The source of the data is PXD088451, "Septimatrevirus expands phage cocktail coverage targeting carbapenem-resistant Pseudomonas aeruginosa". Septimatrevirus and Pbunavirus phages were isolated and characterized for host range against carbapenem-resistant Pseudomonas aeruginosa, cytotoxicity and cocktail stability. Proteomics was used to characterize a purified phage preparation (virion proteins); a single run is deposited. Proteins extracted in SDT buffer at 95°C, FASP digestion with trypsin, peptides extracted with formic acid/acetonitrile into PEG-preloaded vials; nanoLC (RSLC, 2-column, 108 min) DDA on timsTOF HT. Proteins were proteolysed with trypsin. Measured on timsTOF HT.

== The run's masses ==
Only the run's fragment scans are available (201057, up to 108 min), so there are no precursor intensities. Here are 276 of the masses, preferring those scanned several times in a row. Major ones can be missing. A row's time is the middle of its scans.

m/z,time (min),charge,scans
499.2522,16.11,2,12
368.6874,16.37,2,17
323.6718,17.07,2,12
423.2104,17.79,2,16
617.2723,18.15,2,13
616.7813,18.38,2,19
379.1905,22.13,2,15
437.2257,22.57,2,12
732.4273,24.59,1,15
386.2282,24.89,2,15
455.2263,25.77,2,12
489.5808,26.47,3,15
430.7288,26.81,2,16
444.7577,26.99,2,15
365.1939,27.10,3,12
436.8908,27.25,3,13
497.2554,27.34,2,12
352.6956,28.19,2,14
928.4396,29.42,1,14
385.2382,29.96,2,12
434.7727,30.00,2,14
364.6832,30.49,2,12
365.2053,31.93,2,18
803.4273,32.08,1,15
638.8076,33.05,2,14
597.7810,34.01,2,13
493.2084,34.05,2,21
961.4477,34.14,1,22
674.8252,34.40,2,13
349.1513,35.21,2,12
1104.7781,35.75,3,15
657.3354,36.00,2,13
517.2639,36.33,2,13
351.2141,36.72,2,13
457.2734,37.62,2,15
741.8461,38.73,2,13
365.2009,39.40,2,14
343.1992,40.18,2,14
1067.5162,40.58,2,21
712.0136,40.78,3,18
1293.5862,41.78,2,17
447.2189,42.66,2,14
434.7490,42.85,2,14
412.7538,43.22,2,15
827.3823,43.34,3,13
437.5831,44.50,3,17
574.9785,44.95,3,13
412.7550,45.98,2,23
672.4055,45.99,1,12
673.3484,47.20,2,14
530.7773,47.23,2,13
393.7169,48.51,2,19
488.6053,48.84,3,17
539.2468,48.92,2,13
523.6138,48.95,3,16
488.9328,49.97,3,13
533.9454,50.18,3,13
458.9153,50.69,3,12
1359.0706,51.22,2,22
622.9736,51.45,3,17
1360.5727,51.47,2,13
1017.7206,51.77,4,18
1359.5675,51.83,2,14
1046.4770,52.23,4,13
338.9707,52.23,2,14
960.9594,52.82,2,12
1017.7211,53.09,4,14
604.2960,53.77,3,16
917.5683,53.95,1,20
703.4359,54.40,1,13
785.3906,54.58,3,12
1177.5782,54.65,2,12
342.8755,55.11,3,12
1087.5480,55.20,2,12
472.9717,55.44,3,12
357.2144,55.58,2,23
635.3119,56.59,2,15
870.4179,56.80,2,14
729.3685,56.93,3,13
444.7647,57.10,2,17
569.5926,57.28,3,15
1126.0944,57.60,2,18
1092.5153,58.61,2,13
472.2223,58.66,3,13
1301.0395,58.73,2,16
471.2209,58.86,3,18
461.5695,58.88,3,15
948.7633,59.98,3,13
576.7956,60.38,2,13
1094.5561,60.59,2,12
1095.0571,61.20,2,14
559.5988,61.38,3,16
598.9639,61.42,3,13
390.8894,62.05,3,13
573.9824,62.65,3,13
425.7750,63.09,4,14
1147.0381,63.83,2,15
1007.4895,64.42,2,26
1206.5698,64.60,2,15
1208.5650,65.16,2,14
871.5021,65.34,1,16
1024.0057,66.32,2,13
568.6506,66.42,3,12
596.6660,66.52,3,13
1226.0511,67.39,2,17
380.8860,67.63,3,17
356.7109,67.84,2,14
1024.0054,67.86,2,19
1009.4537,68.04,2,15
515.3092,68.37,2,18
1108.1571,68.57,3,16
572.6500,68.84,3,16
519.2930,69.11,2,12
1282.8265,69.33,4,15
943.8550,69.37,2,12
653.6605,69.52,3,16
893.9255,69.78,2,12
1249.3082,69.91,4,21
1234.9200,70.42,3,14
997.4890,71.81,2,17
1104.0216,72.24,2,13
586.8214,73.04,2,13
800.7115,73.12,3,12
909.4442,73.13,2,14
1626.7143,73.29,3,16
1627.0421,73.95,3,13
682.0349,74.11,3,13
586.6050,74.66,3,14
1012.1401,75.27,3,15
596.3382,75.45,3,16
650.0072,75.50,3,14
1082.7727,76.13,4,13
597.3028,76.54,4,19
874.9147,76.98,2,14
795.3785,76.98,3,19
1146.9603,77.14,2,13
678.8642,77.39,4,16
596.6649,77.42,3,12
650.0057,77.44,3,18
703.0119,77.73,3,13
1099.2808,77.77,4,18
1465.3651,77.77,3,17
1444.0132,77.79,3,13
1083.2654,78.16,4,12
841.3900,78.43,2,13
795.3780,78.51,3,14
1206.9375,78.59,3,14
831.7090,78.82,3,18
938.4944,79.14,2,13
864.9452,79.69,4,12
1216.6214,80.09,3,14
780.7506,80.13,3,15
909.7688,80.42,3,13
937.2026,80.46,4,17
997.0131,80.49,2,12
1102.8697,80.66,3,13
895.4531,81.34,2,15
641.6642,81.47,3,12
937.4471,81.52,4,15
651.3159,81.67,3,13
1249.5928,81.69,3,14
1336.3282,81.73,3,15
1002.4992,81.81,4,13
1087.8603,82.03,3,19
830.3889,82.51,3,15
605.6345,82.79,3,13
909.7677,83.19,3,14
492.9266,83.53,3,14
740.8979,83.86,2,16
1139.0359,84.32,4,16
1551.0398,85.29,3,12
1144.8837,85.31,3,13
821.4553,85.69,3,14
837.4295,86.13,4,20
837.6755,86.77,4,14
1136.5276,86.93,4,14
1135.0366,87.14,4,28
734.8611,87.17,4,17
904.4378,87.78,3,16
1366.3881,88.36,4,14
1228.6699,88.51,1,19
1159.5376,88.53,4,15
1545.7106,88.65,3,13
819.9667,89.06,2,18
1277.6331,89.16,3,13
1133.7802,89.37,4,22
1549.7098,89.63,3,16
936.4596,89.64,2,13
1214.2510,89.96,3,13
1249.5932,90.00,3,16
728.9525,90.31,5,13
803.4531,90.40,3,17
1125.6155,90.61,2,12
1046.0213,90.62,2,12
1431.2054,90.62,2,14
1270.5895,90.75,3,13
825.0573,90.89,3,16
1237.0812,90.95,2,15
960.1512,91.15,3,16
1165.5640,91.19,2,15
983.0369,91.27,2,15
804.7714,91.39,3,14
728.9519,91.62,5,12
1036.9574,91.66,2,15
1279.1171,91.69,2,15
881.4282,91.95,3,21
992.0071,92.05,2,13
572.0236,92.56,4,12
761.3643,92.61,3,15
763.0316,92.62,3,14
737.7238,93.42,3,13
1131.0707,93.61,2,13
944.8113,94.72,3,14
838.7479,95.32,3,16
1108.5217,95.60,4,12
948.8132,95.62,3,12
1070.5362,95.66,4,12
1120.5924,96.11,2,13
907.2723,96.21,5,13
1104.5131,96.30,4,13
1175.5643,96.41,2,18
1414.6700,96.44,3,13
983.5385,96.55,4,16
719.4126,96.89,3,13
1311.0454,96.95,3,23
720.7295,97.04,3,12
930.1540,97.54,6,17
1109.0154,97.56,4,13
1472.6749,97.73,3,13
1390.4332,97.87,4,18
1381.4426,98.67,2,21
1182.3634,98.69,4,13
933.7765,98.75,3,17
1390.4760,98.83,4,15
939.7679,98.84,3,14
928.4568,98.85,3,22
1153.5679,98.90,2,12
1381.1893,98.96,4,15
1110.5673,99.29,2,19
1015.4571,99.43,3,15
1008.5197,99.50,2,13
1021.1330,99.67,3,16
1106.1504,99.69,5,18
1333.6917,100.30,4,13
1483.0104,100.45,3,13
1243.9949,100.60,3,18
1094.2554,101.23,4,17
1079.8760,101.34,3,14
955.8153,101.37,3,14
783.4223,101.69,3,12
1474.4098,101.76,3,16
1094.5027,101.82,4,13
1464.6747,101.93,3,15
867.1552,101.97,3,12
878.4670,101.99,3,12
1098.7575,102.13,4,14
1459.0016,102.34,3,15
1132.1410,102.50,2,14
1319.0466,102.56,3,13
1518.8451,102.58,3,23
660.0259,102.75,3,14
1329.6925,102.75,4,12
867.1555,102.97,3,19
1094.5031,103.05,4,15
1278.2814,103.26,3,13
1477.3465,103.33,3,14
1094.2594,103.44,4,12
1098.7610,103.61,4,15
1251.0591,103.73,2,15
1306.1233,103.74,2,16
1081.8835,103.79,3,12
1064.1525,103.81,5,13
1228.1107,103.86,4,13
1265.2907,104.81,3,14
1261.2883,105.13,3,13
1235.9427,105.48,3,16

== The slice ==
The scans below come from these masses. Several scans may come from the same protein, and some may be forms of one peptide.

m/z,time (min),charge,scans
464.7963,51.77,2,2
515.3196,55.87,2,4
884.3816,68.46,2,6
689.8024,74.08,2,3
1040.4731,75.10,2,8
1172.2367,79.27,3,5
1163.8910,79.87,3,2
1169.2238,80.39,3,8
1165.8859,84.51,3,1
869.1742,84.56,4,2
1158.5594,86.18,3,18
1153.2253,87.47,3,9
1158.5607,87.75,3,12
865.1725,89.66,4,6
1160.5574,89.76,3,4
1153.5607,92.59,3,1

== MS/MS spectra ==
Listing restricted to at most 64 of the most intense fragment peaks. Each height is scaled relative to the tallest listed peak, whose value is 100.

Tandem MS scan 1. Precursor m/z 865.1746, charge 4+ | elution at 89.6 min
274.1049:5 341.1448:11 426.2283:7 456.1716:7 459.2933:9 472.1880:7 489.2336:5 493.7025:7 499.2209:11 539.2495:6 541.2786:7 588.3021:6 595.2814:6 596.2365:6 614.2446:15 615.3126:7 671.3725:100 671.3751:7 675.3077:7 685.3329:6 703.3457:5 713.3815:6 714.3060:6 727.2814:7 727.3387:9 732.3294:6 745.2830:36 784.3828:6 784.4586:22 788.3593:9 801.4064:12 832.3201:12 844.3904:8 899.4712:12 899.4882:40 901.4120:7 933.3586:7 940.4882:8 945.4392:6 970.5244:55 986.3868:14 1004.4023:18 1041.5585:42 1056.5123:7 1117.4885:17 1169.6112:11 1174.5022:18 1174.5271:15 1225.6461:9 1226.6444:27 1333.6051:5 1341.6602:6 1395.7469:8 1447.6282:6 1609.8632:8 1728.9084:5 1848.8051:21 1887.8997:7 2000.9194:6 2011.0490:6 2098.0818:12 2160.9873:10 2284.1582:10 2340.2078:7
Peptide call: SADPQDMSTALGWSTSNVVNVAGQAADLPDAAVAK (0.99)
From: Uncharacterized protein (A0A6M4B9K2, Pseudomonas phage Epa15)
Peak identities:
* 459.2933 = y5
* 671.3725 = y7
* 784.4586 = y8
* 899.4882 = y9
* 970.5244 = y10
* 1041.5585 = y11
* 1169.6112 = y12
* 1226.6444 = y13
* 1609.8632 = y17
* 2011.0490 = y21
* 2098.0818 = y22
* 2284.1582 = y23
* 274.1049 = b3
* 499.2209 = b5
* 614.2446 = b6
* 745.2830 = b7
* 832.3201 = b8
* 933.3586 = b9
* 1004.4023 = b10
* 1117.4885 = b11
* 1174.5022 = b12
* 1447.6282 = b14
* 1848.8051 = b18
* 2160.9873 = b21
* 596.2365 = b6-18
* 727.2814 = b7-18
* 986.3868 = b10-18
* 341.1448 = int(DPQ)
* 456.1716 = int(DPQD)
* 472.1880 = int(PQDM)

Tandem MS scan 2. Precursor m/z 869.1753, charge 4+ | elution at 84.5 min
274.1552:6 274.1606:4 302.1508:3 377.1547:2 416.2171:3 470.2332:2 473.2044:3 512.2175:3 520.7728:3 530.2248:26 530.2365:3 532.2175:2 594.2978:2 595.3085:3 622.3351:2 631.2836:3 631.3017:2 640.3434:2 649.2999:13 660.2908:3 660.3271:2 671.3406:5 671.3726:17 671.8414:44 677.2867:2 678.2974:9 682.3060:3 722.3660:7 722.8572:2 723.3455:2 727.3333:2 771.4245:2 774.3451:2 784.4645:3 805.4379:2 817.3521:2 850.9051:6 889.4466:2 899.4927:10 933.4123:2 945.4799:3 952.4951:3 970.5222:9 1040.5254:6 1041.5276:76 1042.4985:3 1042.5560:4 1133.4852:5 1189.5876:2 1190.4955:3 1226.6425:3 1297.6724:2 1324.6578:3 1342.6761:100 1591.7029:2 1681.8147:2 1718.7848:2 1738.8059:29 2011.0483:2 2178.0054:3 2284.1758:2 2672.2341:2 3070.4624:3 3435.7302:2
Relative to scan 1, this peptide measures about 16.00 Da heavier. The peaks in common include that scan's y7, y8, y9, y10, y13, y21 and y23. Shifted by that mass: that scan's b11 to 1133.4852, b12 to 1190.4955.
Peptide call: SADPQDM(+15.99)STALGWSTSNVVNVAGQAADLPDAAVAK (0.90)
From: Uncharacterized protein (A0A6M4B9K2, Pseudomonas phage Epa15)
Peak identities:
* 671.3726 = y7
* 784.4645 = y8
* 899.4927 = y9
* 970.5222 = y10
* 1226.6425 = y13
* 1297.6724 = y14
* 805.4379 = y17^2+
* 2011.0483 = y21
* 2284.1758 = y23
* 1133.4852 = b11
* 1190.4955 = b12
* 952.4951 = y10-18
* 640.3434 = y14-18^2+
* 1040.5254 = y22-18^2+
* 2672.2341 = b27-18

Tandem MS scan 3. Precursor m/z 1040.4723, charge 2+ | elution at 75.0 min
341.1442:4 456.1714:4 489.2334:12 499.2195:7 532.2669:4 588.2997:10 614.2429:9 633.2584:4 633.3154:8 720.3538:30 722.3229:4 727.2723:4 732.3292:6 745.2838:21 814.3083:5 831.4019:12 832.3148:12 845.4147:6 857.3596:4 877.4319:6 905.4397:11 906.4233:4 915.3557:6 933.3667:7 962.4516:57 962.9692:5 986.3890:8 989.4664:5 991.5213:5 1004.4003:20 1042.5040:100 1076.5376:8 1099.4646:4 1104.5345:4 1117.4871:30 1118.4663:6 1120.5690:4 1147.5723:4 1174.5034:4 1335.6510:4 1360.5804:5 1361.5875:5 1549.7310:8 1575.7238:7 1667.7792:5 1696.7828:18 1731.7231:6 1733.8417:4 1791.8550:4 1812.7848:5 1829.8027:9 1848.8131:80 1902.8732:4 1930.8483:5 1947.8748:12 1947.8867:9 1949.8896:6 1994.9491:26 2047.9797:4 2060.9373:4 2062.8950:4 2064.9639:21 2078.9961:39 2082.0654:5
Relative to scan 1, the neutral mass is about 1377.74 Da lighter. The peaks in common include scan 1's b6, b7, b8, b9, b10, b11, b12 and b18. Moved by the same mass: that scan's y21 to 633.3154 (y6 here), y22 to 720.3538 (y7 here), y23 to 906.4233 (y8 here).
Peptide call: SADPQDMSTALGWSTSNVVN (0.99)
From: Uncharacterized protein (A0A6M4B9K2, Pseudomonas phage Epa15)
Peak identities:
* 532.2669 = y5
* 633.3154 = y6
* 720.3538 = y7
* 906.4233 = y8
* 1076.5376 = y10
* 1147.5723 = y11
* 1335.6510 = y13
* 499.2195 = b5
* 614.2429 = b6
* 745.2838 = b7
* 832.3148 = b8
* 933.3667 = b9
* 1004.4003 = b10
* 1117.4871 = b11
* 1174.5034 = b12
* 1360.5804 = b13
* 1848.8131 = b18
* 1947.8748 = b19
* 727.2723 = b7-18
* 814.3083 = b8-18
* 915.3557 = b9-18
* 986.3890 = b10-18
* 1099.4646 = b11-18
* 1731.7231 = b17-18
* 1930.8483 = b19-17
* 341.1442 = int(DPQ)
* 456.1714 = int(DPQD)
* 1361.5875 = b13 13C

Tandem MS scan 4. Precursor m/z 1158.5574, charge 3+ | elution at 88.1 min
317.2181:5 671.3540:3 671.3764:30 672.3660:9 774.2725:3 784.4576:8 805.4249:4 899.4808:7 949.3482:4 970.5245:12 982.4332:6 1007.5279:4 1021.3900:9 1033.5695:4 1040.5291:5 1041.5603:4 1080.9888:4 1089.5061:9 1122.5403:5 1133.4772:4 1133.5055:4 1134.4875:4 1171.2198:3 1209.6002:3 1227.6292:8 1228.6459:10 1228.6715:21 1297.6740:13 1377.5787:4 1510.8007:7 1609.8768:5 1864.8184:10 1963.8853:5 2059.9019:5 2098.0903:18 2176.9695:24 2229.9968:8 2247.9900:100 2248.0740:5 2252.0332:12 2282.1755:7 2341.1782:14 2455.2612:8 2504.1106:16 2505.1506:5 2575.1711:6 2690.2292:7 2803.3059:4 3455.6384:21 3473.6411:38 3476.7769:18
Same neutral mass as scan 2, at another charge, but 4 min later. Shared peaks include that scan's b11, y7, y8, y9, y10, y14 and y17^2+.
Peptide call: SADPQDM(+15.99)STALGWSTSNVVNVAGQAADLPDAAVAK (0.90)
From: Uncharacterized protein (A0A6M4B9K2, Pseudomonas phage Epa15)
Peak identities:
* 317.2181 = y3
* 671.3764 = y7
* 784.4576 = y8
* 899.4808 = y9
* 970.5245 = y10
* 1041.5603 = y11
* 1297.6740 = y14
* 1510.8007 = y16
* 1609.8768 = y17
* 805.4249 = y17^2+
* 2098.0903 = y22
* 2341.1782 = y24
* 1227.6292 = y25^2+
* 949.3482 = b9
* 1133.4772 = b11
* 1864.8184 = b18
* 1963.8853 = b19
* 2176.9695 = b21
* 2247.9900 = b22
* 2504.1106 = b25
* 2575.1711 = b26
* 2690.2292 = b27
* 2803.3059 = b28
* 1209.6002 = y13-17
* 1040.5291 = y22-18^2+
* 2059.9019 = b20-18
* 2229.9968 = b22-18
* 3473.6411 = parent
* 1134.4875 = b11 13C

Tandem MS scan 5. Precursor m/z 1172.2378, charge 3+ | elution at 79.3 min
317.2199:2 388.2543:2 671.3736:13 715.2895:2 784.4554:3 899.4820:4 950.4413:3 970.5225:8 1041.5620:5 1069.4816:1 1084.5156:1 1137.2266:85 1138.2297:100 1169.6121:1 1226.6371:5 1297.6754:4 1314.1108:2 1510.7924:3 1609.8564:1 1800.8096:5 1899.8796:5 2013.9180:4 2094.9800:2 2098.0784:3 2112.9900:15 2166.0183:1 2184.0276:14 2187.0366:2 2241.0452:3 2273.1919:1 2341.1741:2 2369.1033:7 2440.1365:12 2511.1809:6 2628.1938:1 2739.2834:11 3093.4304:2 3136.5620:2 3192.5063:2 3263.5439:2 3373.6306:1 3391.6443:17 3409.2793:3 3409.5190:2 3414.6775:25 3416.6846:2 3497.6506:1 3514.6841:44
Peptide call: SADPQDM(+57.02)STALGWSTSNVVNVAGQAADLPDAAVAK (0.15); else (+57.02)-SADPQDMSTALGWSTSNVVNVAGQAADLPDAAVAK (0.10); else SADPQD(+57.02)MSTALGWSTSNVVNVAGQAADLPDAAVAK (0.05); else SAD(+57.02)PQDMSTALGWSTSNVVNVAGQAADLPDAAVAK (0.05)
Same sequence; the site is what is uncertain.
From: Uncharacterized protein (A0A6M4B9K2, Pseudomonas phage Epa15), if the peptide is right
Peak identities, taking the likeliest candidate:
* 317.2199 = y3
* 388.2543 = y4
* 671.3736 = y7
* 784.4554 = y8
* 899.4820 = y9
* 970.5225 = y10
* 1041.5620 = y11
* 1169.6121 = y12
* 1226.6371 = y13
* 1297.6754 = y14
* 1510.7924 = y16
* 1609.8564 = y17
* 2098.0784 = y22
* 2341.1741 = y24
* 3514.6841 = parent

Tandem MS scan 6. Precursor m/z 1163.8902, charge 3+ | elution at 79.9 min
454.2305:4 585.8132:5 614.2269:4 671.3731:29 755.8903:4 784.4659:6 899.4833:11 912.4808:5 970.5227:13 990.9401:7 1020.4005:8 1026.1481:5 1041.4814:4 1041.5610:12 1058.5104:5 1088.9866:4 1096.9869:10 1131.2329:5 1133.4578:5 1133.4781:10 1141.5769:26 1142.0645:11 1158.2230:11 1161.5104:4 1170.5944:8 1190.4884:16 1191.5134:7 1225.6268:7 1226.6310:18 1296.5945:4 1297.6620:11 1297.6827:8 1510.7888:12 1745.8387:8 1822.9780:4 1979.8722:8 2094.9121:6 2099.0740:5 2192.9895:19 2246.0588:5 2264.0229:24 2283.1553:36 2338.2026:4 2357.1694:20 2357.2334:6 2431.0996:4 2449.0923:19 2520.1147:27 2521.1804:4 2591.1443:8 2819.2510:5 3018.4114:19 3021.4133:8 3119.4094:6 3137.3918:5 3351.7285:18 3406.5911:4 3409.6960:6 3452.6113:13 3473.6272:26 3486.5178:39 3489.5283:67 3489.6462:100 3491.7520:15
Peptide call: SADPQDM(+15.99)STALGW(+15.99)STSNVVNVAGQAADLPDAAVAK (0.35)
From: Uncharacterized protein (A0A6M4B9K2, Pseudomonas phage Epa15), if the peptide is right
Peak identities:
* 671.3731 = y7
* 784.4659 = y8
* 899.4833 = y9
* 970.5227 = y10
* 1041.5610 = y11
* 1226.6310 = y13
* 1297.6827 = y14
* 1510.7888 = y16
* 755.8903 = y16^2+
* 1822.9780 = y19
* 2357.1694 = y24
* 1020.4005 = b10
* 1133.4781 = b11
* 1190.4884 = b12
* 1979.8722 = b19
* 2192.9895 = b21
* 2264.0229 = b22
* 2449.0923 = b24
* 2520.1147 = b25
* 2591.1443 = b26
* 2819.2510 = b28
* 2283.1553 = y23-17
* 1141.5769 = y23-18^2+
* 1142.0645 = y23-17^2+
* 1170.5944 = y24-17^2+
* 2431.0996 = b24-18
* 1158.2230 = parent-17^3+
* 3489.6462 = parent
* 454.2305 = int(PDAAV)

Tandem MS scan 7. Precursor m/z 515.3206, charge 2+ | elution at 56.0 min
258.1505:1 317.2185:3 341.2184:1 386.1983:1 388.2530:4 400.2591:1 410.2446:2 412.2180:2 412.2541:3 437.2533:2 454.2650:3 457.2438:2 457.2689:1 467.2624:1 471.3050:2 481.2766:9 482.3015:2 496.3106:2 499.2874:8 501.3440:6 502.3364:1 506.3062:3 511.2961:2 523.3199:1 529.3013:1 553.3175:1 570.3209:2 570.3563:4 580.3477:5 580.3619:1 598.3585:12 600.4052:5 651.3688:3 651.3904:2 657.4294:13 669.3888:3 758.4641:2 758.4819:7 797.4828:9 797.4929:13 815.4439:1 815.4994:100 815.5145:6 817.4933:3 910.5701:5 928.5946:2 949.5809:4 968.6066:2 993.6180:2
Peptide call: TIGTGVLAVAK (0.99)
From: Uncharacterized protein (A0A6M4B9K2, Pseudomonas phage Epa15)
Peak identities:
* 317.2185 = y3
* 388.2530 = y4
* 501.3440 = y5
* 600.4052 = y6
* 657.4294 = y7
* 758.4819 = y8
* 815.4994 = y9
* 928.5946 = y10
* 529.3013 = b6
* 797.4929 = y9-18
* 910.5701 = y10-18
* 412.2180 = b5-18
* 511.2961 = b6-18
* 506.3062 = parent-18^2+
* 341.2184 = int(GVLA)

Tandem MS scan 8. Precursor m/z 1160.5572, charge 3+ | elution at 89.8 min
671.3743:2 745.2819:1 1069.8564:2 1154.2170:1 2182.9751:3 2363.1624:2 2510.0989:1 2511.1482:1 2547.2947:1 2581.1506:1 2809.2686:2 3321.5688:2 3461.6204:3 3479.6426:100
Peptide call: no confident match

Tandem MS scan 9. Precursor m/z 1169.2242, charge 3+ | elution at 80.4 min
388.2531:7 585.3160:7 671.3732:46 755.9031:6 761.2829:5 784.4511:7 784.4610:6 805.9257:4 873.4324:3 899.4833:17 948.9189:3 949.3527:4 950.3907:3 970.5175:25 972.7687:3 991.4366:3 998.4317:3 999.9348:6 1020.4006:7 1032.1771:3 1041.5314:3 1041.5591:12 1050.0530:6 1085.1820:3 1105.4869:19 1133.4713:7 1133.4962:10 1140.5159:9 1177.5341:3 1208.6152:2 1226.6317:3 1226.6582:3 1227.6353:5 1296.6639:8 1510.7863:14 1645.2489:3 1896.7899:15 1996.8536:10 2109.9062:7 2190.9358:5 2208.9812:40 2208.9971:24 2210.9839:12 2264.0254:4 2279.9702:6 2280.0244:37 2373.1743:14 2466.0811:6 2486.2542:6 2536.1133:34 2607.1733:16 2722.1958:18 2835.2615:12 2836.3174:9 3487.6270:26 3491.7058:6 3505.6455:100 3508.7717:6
Peptide call: SADPQDM(+15.99)STALGW(+31.99)STSNVVNVAGQAADLPDAAVAK (0.35)
From: Uncharacterized protein (A0A6M4B9K2, Pseudomonas phage Epa15), if the peptide is right
Peak identities:
* 388.2531 = y4
* 671.3732 = y7
* 784.4610 = y8
* 899.4833 = y9
* 970.5175 = y10
* 1041.5591 = y11
* 585.3160 = y12^2+
* 1226.6317 = y13
* 1510.7863 = y16
* 755.9031 = y16^2+
* 2373.1743 = y24
* 2486.2542 = y25
* 761.2829 = b7
* 949.3527 = b9
* 1020.4006 = b10
* 1133.4713 = b11
* 1896.7899 = b18
* 2109.9062 = b20
* 2208.9812 = b21
* 2280.0244 = b22
* 2536.1133 = b25
* 2607.1733 = b26
* 2722.1958 = b27
* 2835.2615 = b28
* 1208.6152 = y13-18
* 2190.9358 = b21-18
* 1105.4869 = a11
* 3505.6455 = parent

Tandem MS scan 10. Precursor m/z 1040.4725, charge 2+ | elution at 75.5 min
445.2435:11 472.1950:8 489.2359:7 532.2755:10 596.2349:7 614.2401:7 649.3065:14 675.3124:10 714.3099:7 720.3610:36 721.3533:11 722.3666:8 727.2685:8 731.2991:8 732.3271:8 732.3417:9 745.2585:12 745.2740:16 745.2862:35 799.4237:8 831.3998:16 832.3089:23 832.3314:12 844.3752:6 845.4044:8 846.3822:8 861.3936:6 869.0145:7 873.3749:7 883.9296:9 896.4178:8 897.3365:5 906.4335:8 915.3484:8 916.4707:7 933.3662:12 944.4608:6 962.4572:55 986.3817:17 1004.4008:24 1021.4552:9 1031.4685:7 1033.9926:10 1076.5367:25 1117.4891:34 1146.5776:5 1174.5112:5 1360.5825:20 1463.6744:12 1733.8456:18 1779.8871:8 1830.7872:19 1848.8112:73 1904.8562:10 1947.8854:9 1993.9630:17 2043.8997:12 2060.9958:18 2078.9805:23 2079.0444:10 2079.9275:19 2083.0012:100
The same precursor as scan 3. Recurring here: that scan's b12, b13, b18, b19, y5, y7, y8 and y10.
Peptide call: SADPQDMSTALGWSTSNVVN (0.99)
From: Uncharacterized protein (A0A6M4B9K2, Pseudomonas phage Epa15)
Peak identities:
* 445.2435 = y4
* 532.2755 = y5
* 720.3610 = y7
* 906.4335 = y8
* 1076.5367 = y10
* 614.2401 = b6
* 745.2862 = b7
* 832.3089 = b8
* 933.3662 = b9
* 1004.4008 = b10
* 1117.4891 = b11
* 1174.5112 = b12
* 1360.5825 = b13
* 1848.8112 = b18
* 1947.8854 = b19
* 1904.8562 = y18-17
* 596.2349 = b6-18
* 727.2685 = b7-18
* 915.3484 = b9-18
* 986.3817 = b10-18
* 1830.7872 = b18-18
* 1031.4685 = parent-18^2+
* 2079.9275 = parent

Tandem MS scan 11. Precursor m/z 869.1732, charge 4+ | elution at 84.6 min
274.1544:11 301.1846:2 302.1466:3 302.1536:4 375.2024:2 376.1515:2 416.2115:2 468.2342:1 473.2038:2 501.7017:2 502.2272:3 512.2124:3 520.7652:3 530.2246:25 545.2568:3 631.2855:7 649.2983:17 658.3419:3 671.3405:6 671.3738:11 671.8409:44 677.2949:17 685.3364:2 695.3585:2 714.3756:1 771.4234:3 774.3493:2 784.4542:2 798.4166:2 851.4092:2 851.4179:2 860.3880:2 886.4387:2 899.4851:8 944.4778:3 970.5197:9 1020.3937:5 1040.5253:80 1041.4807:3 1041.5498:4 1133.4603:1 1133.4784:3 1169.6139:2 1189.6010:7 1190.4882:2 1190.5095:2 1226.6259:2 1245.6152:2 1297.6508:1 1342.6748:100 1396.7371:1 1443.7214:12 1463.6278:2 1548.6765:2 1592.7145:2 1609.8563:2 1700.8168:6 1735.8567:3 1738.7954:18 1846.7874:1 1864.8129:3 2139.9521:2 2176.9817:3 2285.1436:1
Same precursor as scan 2 and at about the same time. Recurring here: scan 2's b11, b12, y7, y8, y9, y10 and y13.
Peptide call: SADPQDM(+15.99)STALGWSTSNVVNVAGQAADLPDAAVAK (0.90)
From: Uncharacterized protein (A0A6M4B9K2, Pseudomonas phage Epa15)
Peak identities:
* 671.3738 = y7
* 784.4542 = y8
* 899.4851 = y9
* 970.5197 = y10
* 1041.5498 = y11
* 1169.6139 = y12
* 1226.6259 = y13
* 1396.7371 = y15
* 1609.8563 = y17
* 1020.3937 = b10
* 1133.4784 = b11
* 1190.5095 = b12
* 1463.6278 = b14
* 1864.8129 = b18
* 2176.9817 = b21
* 1040.5253 = y22-18^2+
* 1846.7874 = b18-18

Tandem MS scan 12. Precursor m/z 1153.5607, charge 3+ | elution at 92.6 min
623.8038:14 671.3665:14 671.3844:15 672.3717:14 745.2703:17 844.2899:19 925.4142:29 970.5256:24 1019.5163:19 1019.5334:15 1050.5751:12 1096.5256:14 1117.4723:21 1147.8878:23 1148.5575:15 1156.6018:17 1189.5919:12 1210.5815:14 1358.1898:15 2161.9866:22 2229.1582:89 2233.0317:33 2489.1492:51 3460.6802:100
Peptide call: SADPQDMSTALGWSTSNVVNVAGQAADLPDAAVAK picked at isotope +1 (0.35); else SADPQDMSTALGWSTSN(+0.98)VVNVAGQAADLPDAAVAK (0.05)
A deamidated peptide is hard to tell from a heavier isotope of the unmodified one.
From: Uncharacterized protein (A0A6M4B9K2, Pseudomonas phage Epa15), if the peptide is right
Peak identities, taking the likeliest candidate:
* 671.3665 = y7
* 970.5256 = y10
* 745.2703 = b7
* 1117.4723 = b11
* 672.3717 = y7 13C

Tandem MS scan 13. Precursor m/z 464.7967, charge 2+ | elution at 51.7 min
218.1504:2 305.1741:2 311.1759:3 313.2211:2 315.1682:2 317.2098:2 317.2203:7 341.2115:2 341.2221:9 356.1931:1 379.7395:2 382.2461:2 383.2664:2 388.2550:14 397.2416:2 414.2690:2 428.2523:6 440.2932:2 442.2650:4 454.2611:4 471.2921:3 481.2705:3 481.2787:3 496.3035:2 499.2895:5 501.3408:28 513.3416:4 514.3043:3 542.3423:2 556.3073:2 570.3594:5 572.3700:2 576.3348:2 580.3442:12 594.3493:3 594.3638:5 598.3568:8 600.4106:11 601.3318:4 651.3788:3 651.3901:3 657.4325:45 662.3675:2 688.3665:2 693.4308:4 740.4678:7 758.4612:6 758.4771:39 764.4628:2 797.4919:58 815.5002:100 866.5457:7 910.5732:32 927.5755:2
Against scan 7, this peptide measures about 101.05 Da lighter. Shared peaks include that scan's y3, y4, y5, y6, y7, y8 and y9. Moved by the same mass: scan 7's b6 to 428.2523 (b5 here).
Peptide call: IGTGVLAVAK (0.99)
From: Uncharacterized protein (A0A6M4B9K2, Pseudomonas phage Epa15)
Peak identities:
* 218.1504 = y2
* 317.2203 = y3
* 388.2550 = y4
* 501.3408 = y5
* 600.4106 = y6
* 657.4325 = y7
* 758.4771 = y8
* 379.7395 = y8^2+
* 815.5002 = y9
* 428.2523 = b5
* 740.4678 = y8-18
* 797.4919 = y9-18
* 311.1759 = b4-18
* 594.3638 = b7-18
* 693.4308 = b8-18
* 764.4628 = b9-18
* 315.1682 = int(GTGV)
* 341.2221 = int(GVLA)
* 383.2664 = int(VLAV)

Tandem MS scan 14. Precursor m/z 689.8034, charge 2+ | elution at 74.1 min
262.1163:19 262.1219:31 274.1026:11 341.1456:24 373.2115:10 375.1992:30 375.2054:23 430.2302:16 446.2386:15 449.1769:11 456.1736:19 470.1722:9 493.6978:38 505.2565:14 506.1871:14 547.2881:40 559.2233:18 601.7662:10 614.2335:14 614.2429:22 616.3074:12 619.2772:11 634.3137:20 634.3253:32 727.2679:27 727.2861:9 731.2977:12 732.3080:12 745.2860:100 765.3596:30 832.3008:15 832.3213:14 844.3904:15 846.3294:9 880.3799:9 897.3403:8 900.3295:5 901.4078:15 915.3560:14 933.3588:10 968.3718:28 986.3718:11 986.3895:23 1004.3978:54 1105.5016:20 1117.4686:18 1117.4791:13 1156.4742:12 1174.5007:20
Relative to scan 3, the neutral mass is about 701.34 Da lighter. The peaks in common include that scan's b6, b7, b8, b9, b10, b11 and b12. Shifted by that mass: scan 3's y10 to 375.2054 (y3 here), y11 to 446.2386 (y4 here), y13 to 634.3253 (y6 here).
Peptide call: SADPQDMSTALGW (0.99)
From: Uncharacterized protein (A0A6M4B9K2, Pseudomonas phage Epa15)
Peak identities:
* 262.1163 = y2
* 375.2054 = y3
* 446.2386 = y4
* 547.2881 = y5
* 634.3253 = y6
* 765.3596 = y7
* 880.3799 = y8
* 1105.5016 = y10
* 274.1026 = b3
* 614.2429 = b6
* 745.2860 = b7
* 832.3213 = b8
* 933.3588 = b9
* 1004.3978 = b10
* 1117.4791 = b11
* 1174.5007 = b12
* 616.3074 = y6-18
* 727.2679 = b7-18
* 915.3560 = b9-18
* 986.3895 = b10-18
* 1156.4742 = b12-18
* 341.1456 = int(DPQ)
* 456.1736 = int(DPQD)

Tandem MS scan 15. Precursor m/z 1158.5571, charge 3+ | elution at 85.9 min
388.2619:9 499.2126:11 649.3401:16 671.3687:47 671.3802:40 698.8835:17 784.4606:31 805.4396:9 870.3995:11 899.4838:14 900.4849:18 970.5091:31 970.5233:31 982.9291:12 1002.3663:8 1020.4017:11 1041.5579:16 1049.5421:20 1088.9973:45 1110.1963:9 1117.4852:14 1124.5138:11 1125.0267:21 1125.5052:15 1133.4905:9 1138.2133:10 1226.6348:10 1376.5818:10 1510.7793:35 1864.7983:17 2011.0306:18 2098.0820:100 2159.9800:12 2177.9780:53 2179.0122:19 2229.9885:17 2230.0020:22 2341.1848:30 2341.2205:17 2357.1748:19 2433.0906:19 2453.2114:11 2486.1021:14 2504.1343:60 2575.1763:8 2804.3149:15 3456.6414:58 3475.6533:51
Same precursor as scan 4, but 2 min earlier. The peaks in common include that scan's y8, y9, y10, y11, y16, y17^2+, y22 and y24.
Peptide call: SADPQDM(+15.99)STALGWSTSNVVNVAGQAADLPDAAVAK (0.90)
From: Uncharacterized protein (A0A6M4B9K2, Pseudomonas phage Epa15)
Peak identities:
* 388.2619 = y4
* 671.3687 = y7
* 784.4606 = y8
* 899.4838 = y9
* 970.5233 = y10
* 1041.5579 = y11
* 1226.6348 = y13
* 649.3401 = y14^2+
* 698.8835 = y15^2+
* 1510.7793 = y16
* 805.4396 = y17^2+
* 2011.0306 = y21
* 2098.0820 = y22
* 1049.5421 = y22^2+
* 2341.1848 = y24
* 499.2126 = b5
* 1020.4017 = b10
* 1133.4905 = b11
* 1376.5818 = b13
* 1864.7983 = b18
* 2433.0906 = b24
* 2504.1343 = b25
* 2575.1763 = b26
* 1002.3663 = b10-18
* 2159.9800 = b21-17
* 2230.0020 = b22-18
* 2486.1021 = b25-18

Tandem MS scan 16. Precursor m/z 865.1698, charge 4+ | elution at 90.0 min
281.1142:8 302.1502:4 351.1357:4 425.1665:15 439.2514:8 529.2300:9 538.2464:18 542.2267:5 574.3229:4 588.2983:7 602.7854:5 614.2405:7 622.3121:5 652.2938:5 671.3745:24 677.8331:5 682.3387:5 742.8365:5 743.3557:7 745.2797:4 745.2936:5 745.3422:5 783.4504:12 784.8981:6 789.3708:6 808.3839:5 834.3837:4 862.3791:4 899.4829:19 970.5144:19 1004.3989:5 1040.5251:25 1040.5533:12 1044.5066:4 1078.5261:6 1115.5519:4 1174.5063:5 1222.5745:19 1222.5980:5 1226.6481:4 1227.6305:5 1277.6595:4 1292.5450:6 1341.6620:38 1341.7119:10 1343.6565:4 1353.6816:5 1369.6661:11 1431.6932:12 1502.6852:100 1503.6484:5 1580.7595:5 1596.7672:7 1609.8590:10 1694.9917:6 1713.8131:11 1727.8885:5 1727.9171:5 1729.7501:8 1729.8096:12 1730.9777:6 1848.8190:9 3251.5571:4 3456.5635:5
The same precursor as scan 1 and at about the same time. Recurring here: scan 1's b10, b12, b18, y7, y9, y10, y13 and y17.
Peptide call: SADPQDMSTALGWSTSNVVNVAGQAADLPDAAVAK (0.90)
From: Uncharacterized protein (A0A6M4B9K2, Pseudomonas phage Epa15)
Peak identities:
* 574.3229 = y6
* 671.3745 = y7
* 899.4829 = y9
* 970.5144 = y10
* 1226.6481 = y13
* 1609.8590 = y17
* 1227.6305 = y25^2+
* 614.2405 = b6
* 745.2797 = b7
* 1004.3989 = b10
* 1174.5063 = b12
* 1848.8190 = b18
* 1040.5251 = y22-18^2+

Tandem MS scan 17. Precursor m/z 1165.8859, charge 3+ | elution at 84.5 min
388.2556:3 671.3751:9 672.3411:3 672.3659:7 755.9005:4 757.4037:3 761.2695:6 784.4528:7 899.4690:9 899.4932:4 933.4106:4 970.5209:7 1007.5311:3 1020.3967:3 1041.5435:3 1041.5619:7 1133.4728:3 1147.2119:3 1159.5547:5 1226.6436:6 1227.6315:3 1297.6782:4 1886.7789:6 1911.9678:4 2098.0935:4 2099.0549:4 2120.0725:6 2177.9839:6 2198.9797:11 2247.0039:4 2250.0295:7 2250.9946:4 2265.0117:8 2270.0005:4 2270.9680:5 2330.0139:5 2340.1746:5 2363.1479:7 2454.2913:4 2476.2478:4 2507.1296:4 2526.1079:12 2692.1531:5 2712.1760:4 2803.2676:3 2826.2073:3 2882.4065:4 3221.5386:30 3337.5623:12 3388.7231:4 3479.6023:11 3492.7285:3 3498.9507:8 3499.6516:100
Peptide call: no peptide assigned

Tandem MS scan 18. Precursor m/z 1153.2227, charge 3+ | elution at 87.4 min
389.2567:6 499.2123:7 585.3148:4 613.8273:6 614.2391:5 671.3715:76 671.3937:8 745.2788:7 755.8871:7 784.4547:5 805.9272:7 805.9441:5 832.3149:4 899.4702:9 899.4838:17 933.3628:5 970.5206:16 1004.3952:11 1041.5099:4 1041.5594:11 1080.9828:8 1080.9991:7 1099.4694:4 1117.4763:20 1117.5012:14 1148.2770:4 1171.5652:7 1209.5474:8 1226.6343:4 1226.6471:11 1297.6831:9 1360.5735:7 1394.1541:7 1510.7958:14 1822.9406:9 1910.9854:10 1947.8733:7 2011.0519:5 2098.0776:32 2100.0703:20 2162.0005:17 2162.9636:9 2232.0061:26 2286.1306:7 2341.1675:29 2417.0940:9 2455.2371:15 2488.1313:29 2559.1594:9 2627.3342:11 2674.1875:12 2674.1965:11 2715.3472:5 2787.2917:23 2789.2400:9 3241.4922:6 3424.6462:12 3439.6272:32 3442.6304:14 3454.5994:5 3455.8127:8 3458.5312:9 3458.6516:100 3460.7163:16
The same neutral mass as scan 16, at another charge, but 3 min earlier. The peaks in common include scan 16's b6, b7, b10, y7, y9, y10 and y13.
Peptide call: SADPQDMSTALGWSTSNVVNVAGQAADLPDAAVAK (0.99)
From: Uncharacterized protein (A0A6M4B9K2, Pseudomonas phage Epa15)
Peak identities:
* 671.3715 = y7
* 784.4547 = y8
* 899.4838 = y9
* 970.5206 = y10
* 1041.5594 = y11
* 585.3148 = y12^2+
* 1226.6343 = y13
* 613.8273 = y13^2+
* 1297.6831 = y14
* 1510.7958 = y16
* 755.8871 = y16^2+
* 1822.9406 = y19
* 2011.0519 = y21
* 2098.0776 = y22
* 2341.1675 = y24
* 499.2123 = b5
* 614.2391 = b6
* 745.2788 = b7
* 832.3149 = b8
* 933.3628 = b9
* 1004.3952 = b10
* 1117.4763 = b11
* 1360.5735 = b13
* 1947.8733 = b19
* 2232.0061 = b22
* 2417.0940 = b24
* 2488.1313 = b25
* 2559.1594 = b26
* 2674.1965 = b27
* 2787.2917 = b28
* 1099.4694 = b11-18

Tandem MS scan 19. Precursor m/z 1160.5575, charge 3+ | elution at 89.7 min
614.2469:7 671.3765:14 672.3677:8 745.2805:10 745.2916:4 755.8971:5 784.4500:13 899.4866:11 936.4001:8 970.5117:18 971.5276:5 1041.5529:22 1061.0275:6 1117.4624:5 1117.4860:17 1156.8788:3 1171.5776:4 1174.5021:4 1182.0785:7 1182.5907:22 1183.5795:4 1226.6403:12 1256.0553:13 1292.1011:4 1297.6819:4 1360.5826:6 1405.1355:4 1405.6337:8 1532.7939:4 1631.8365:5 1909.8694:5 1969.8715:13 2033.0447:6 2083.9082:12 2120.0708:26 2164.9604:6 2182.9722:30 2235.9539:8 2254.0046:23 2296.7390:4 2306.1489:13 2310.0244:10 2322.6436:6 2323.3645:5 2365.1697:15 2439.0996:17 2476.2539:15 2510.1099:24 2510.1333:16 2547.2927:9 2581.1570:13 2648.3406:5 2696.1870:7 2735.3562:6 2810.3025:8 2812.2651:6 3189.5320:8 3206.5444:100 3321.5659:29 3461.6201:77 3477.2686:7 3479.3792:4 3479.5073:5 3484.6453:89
Peptide call: unidentified

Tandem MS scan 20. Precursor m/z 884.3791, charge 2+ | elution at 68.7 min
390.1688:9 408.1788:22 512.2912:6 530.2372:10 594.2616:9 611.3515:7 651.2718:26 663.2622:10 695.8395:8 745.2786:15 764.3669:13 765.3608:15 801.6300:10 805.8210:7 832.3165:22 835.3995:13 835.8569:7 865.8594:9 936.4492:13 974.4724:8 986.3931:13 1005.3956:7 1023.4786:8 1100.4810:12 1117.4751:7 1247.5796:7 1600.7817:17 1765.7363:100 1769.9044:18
Compared with scan 3, the neutral mass is about 312.19 Da lighter. Recurring here: scan 3's b7, b8 and b11. Moved by the same mass: scan 3's y10 to 764.3669 (y7 here), y11 to 835.3995 (y8 here), y13 to 1023.4786 (y10 here).
Peptide call: SADPQDMSTALGWSTSN (0.90)
From: Uncharacterized protein (A0A6M4B9K2, Pseudomonas phage Epa15)
Peak identities:
* 408.1788 = y4
* 594.2616 = y5
* 651.2718 = y6
* 764.3669 = y7
* 835.3995 = y8
* 936.4492 = y9
* 1023.4786 = y10
* 745.2786 = b7
* 832.3165 = b8
* 1117.4751 = b11
* 390.1688 = y4-18
* 986.3931 = b10-18
* 1100.4810 = b11-17

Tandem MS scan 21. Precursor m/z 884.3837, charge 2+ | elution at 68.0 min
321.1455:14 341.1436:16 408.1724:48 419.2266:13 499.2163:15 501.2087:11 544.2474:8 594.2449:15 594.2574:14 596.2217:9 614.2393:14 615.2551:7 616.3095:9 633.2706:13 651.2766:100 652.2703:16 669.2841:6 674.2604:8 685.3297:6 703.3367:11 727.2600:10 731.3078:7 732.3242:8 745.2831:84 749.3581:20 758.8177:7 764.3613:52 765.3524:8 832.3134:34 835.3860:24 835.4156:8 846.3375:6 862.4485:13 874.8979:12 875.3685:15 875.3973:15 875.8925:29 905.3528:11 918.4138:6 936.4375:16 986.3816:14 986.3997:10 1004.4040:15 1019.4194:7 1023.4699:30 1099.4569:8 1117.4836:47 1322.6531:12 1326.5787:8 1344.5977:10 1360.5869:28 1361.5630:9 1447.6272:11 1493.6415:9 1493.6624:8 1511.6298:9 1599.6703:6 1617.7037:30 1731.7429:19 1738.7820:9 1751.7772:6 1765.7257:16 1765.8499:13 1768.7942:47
Same precursor as scan 20. The peaks in common include that scan's b11, y4, y5, y6, y7, y8, y9 and y10.
Peptide call: SADPQDMSTALGWSTSN (0.99)
From: Uncharacterized protein (A0A6M4B9K2, Pseudomonas phage Epa15)
Peak identities:
* 321.1455 = y3
* 408.1724 = y4
* 594.2574 = y5
* 651.2766 = y6
* 764.3613 = y7
* 835.3860 = y8
* 936.4375 = y9
* 1023.4699 = y10
* 499.2163 = b5
* 614.2393 = b6
* 745.2831 = b7
* 832.3134 = b8
* 1004.4040 = b10
* 1117.4836 = b11
* 1360.5869 = b13
* 1447.6272 = b14
* 633.2706 = y6-18
* 596.2217 = b6-18
* 727.2600 = b7-18
* 986.3816 = b10-18
* 1099.4569 = b11-18
* 1617.7037 = b16-18
* 875.3685 = parent-18^2+
* 341.1436 = int(DPQ)

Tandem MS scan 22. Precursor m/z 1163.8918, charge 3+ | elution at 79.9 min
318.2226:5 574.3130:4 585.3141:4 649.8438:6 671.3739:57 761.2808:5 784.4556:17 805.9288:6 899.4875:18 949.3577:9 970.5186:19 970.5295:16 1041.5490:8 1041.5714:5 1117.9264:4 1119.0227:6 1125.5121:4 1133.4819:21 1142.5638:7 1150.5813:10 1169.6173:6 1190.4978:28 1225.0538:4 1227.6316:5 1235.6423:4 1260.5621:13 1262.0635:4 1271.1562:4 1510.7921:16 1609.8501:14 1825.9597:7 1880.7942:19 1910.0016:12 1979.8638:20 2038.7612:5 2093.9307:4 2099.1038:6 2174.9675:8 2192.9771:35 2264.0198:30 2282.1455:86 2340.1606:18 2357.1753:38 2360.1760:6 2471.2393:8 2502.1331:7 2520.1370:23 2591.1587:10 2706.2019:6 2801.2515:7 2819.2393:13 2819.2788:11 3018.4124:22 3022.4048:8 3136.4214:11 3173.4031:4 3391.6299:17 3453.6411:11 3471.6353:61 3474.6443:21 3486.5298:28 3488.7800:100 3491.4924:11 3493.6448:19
Relative to scan 2, this peptide measures about 15.98 Da heavier. The peaks in common include scan 2's b11, b12, y7, y8, y9 and y10.
Peptide call: SADPQDM(+15.99)STALGW(+15.99)STSNVVNVAGQAADLPDAAVAK (0.70)
From: Uncharacterized protein (A0A6M4B9K2, Pseudomonas phage Epa15), if the peptide is right
Peak identities:
* 574.3130 = y6
* 671.3739 = y7
* 784.4556 = y8
* 899.4875 = y9
* 970.5186 = y10
* 1041.5490 = y11
* 1169.6173 = y12
* 585.3141 = y12^2+
* 1510.7921 = y16
* 1609.8501 = y17
* 1910.0016 = y20
* 1150.5813 = y23^2+
* 2357.1753 = y24
* 1235.6423 = y25^2+
* 1271.1562 = y26^2+
* 761.2808 = b7
* 949.3577 = b9
* 1133.4819 = b11
* 1190.4978 = b12
* 1880.7942 = b18
* 1979.8638 = b19
* 2093.9307 = b20
* 2192.9771 = b21
* 2264.0198 = b22
* 2520.1370 = b25
* 2591.1587 = b26
* 2706.2019 = b27
* 2819.2788 = b28
* 3173.4031 = b32
* 2282.1455 = y23-18
* 2340.1606 = y24-17
* 2174.9675 = b21-18
* 2502.1331 = b25-18
* 2801.2515 = b28-18

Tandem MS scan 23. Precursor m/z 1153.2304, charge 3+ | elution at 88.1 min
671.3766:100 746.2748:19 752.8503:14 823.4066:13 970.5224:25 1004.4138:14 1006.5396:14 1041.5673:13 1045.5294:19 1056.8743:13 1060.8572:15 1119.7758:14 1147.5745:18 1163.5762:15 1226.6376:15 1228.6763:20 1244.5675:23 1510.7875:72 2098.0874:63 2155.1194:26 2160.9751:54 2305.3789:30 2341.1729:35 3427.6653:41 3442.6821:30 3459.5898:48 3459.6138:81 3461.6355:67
Same neutral mass as scan 1, in a different charge state, but 2 min earlier. Recurring here: scan 1's b10, b21, y7, y10, y11, y13 and y22.
Peptide call: SADPQDMSTALGWSTSNVVNVAGQAADLPDAAVAK (0.90)
From: Uncharacterized protein (A0A6M4B9K2, Pseudomonas phage Epa15)
Peak identities:
* 671.3766 = y7
* 970.5224 = y10
* 1041.5673 = y11
* 1226.6376 = y13
* 1510.7875 = y16
* 2098.0874 = y22
* 2341.1729 = y24
* 1004.4138 = b10
* 2160.9751 = b21

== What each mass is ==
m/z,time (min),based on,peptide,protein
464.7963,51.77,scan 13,IGTGVLAVAK,Uncharacterized protein (A0A6M4B9K2)
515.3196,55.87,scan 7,TIGTGVLAVAK,Uncharacterized protein (A0A6M4B9K2)
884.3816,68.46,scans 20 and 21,SADPQDMSTALGWSTSN,Uncharacterized protein (A0A6M4B9K2)
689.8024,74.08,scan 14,SADPQDMSTALGW,Uncharacterized protein (A0A6M4B9K2)
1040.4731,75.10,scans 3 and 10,SADPQDMSTALGWSTSNVVN,Uncharacterized protein (A0A6M4B9K2)
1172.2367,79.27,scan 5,SADPQDM(+57.02)STALGWSTSNVVNVAGQAADLPDAAVAK (only a guess),"Uncharacterized protein (A0A6M4B9K2), if the peptide is right"
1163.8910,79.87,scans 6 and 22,SADPQDM(+15.99)STALGW(+15.99)STSNVVNVAGQAADLPDAAVAK (uncertain),"Uncharacterized protein (A0A6M4B9K2), if the peptide is right"
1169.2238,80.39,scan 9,SADPQDM(+15.99)STALGW(+31.99)STSNVVNVAGQAADLPDAAVAK (only a guess),"Uncharacterized protein (A0A6M4B9K2), if the peptide is right"
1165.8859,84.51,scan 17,unassigned,-
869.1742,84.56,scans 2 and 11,SADPQDM(+15.99)STALGWSTSNVVNVAGQAADLPDAAVAK,Uncharacterized protein (A0A6M4B9K2)
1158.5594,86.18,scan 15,SADPQDM(+15.99)STALGWSTSNVVNVAGQAADLPDAAVAK,Uncharacterized protein (A0A6M4B9K2)
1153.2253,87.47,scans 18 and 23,SADPQDMSTALGWSTSNVVNVAGQAADLPDAAVAK,Uncharacterized protein (A0A6M4B9K2)
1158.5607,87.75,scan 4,SADPQDM(+15.99)STALGWSTSNVVNVAGQAADLPDAAVAK,Uncharacterized protein (A0A6M4B9K2)
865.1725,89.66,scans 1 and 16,SADPQDMSTALGWSTSNVVNVAGQAADLPDAAVAK,Uncharacterized protein (A0A6M4B9K2)
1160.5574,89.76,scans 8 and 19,unassigned,-
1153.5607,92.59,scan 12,SADPQDMSTALGWSTSNVVNVAGQAADLPDAAVAK picked at isotope +1 (only a guess),"Uncharacterized protein (A0A6M4B9K2), if the peptide is right"

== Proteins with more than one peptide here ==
- Scans 1, 2, 3, 4, 7, 10, 11, 13, 14, 15, 16, 18, 20, 21 and 23: 6 peptides of Uncharacterized protein (A0A6M4B9K2, Pseudomonas phage Epa15). These scans cover residues 147-192 of its 475 residues. Scans 5, 6, 9, 12 and 22 may belong here too.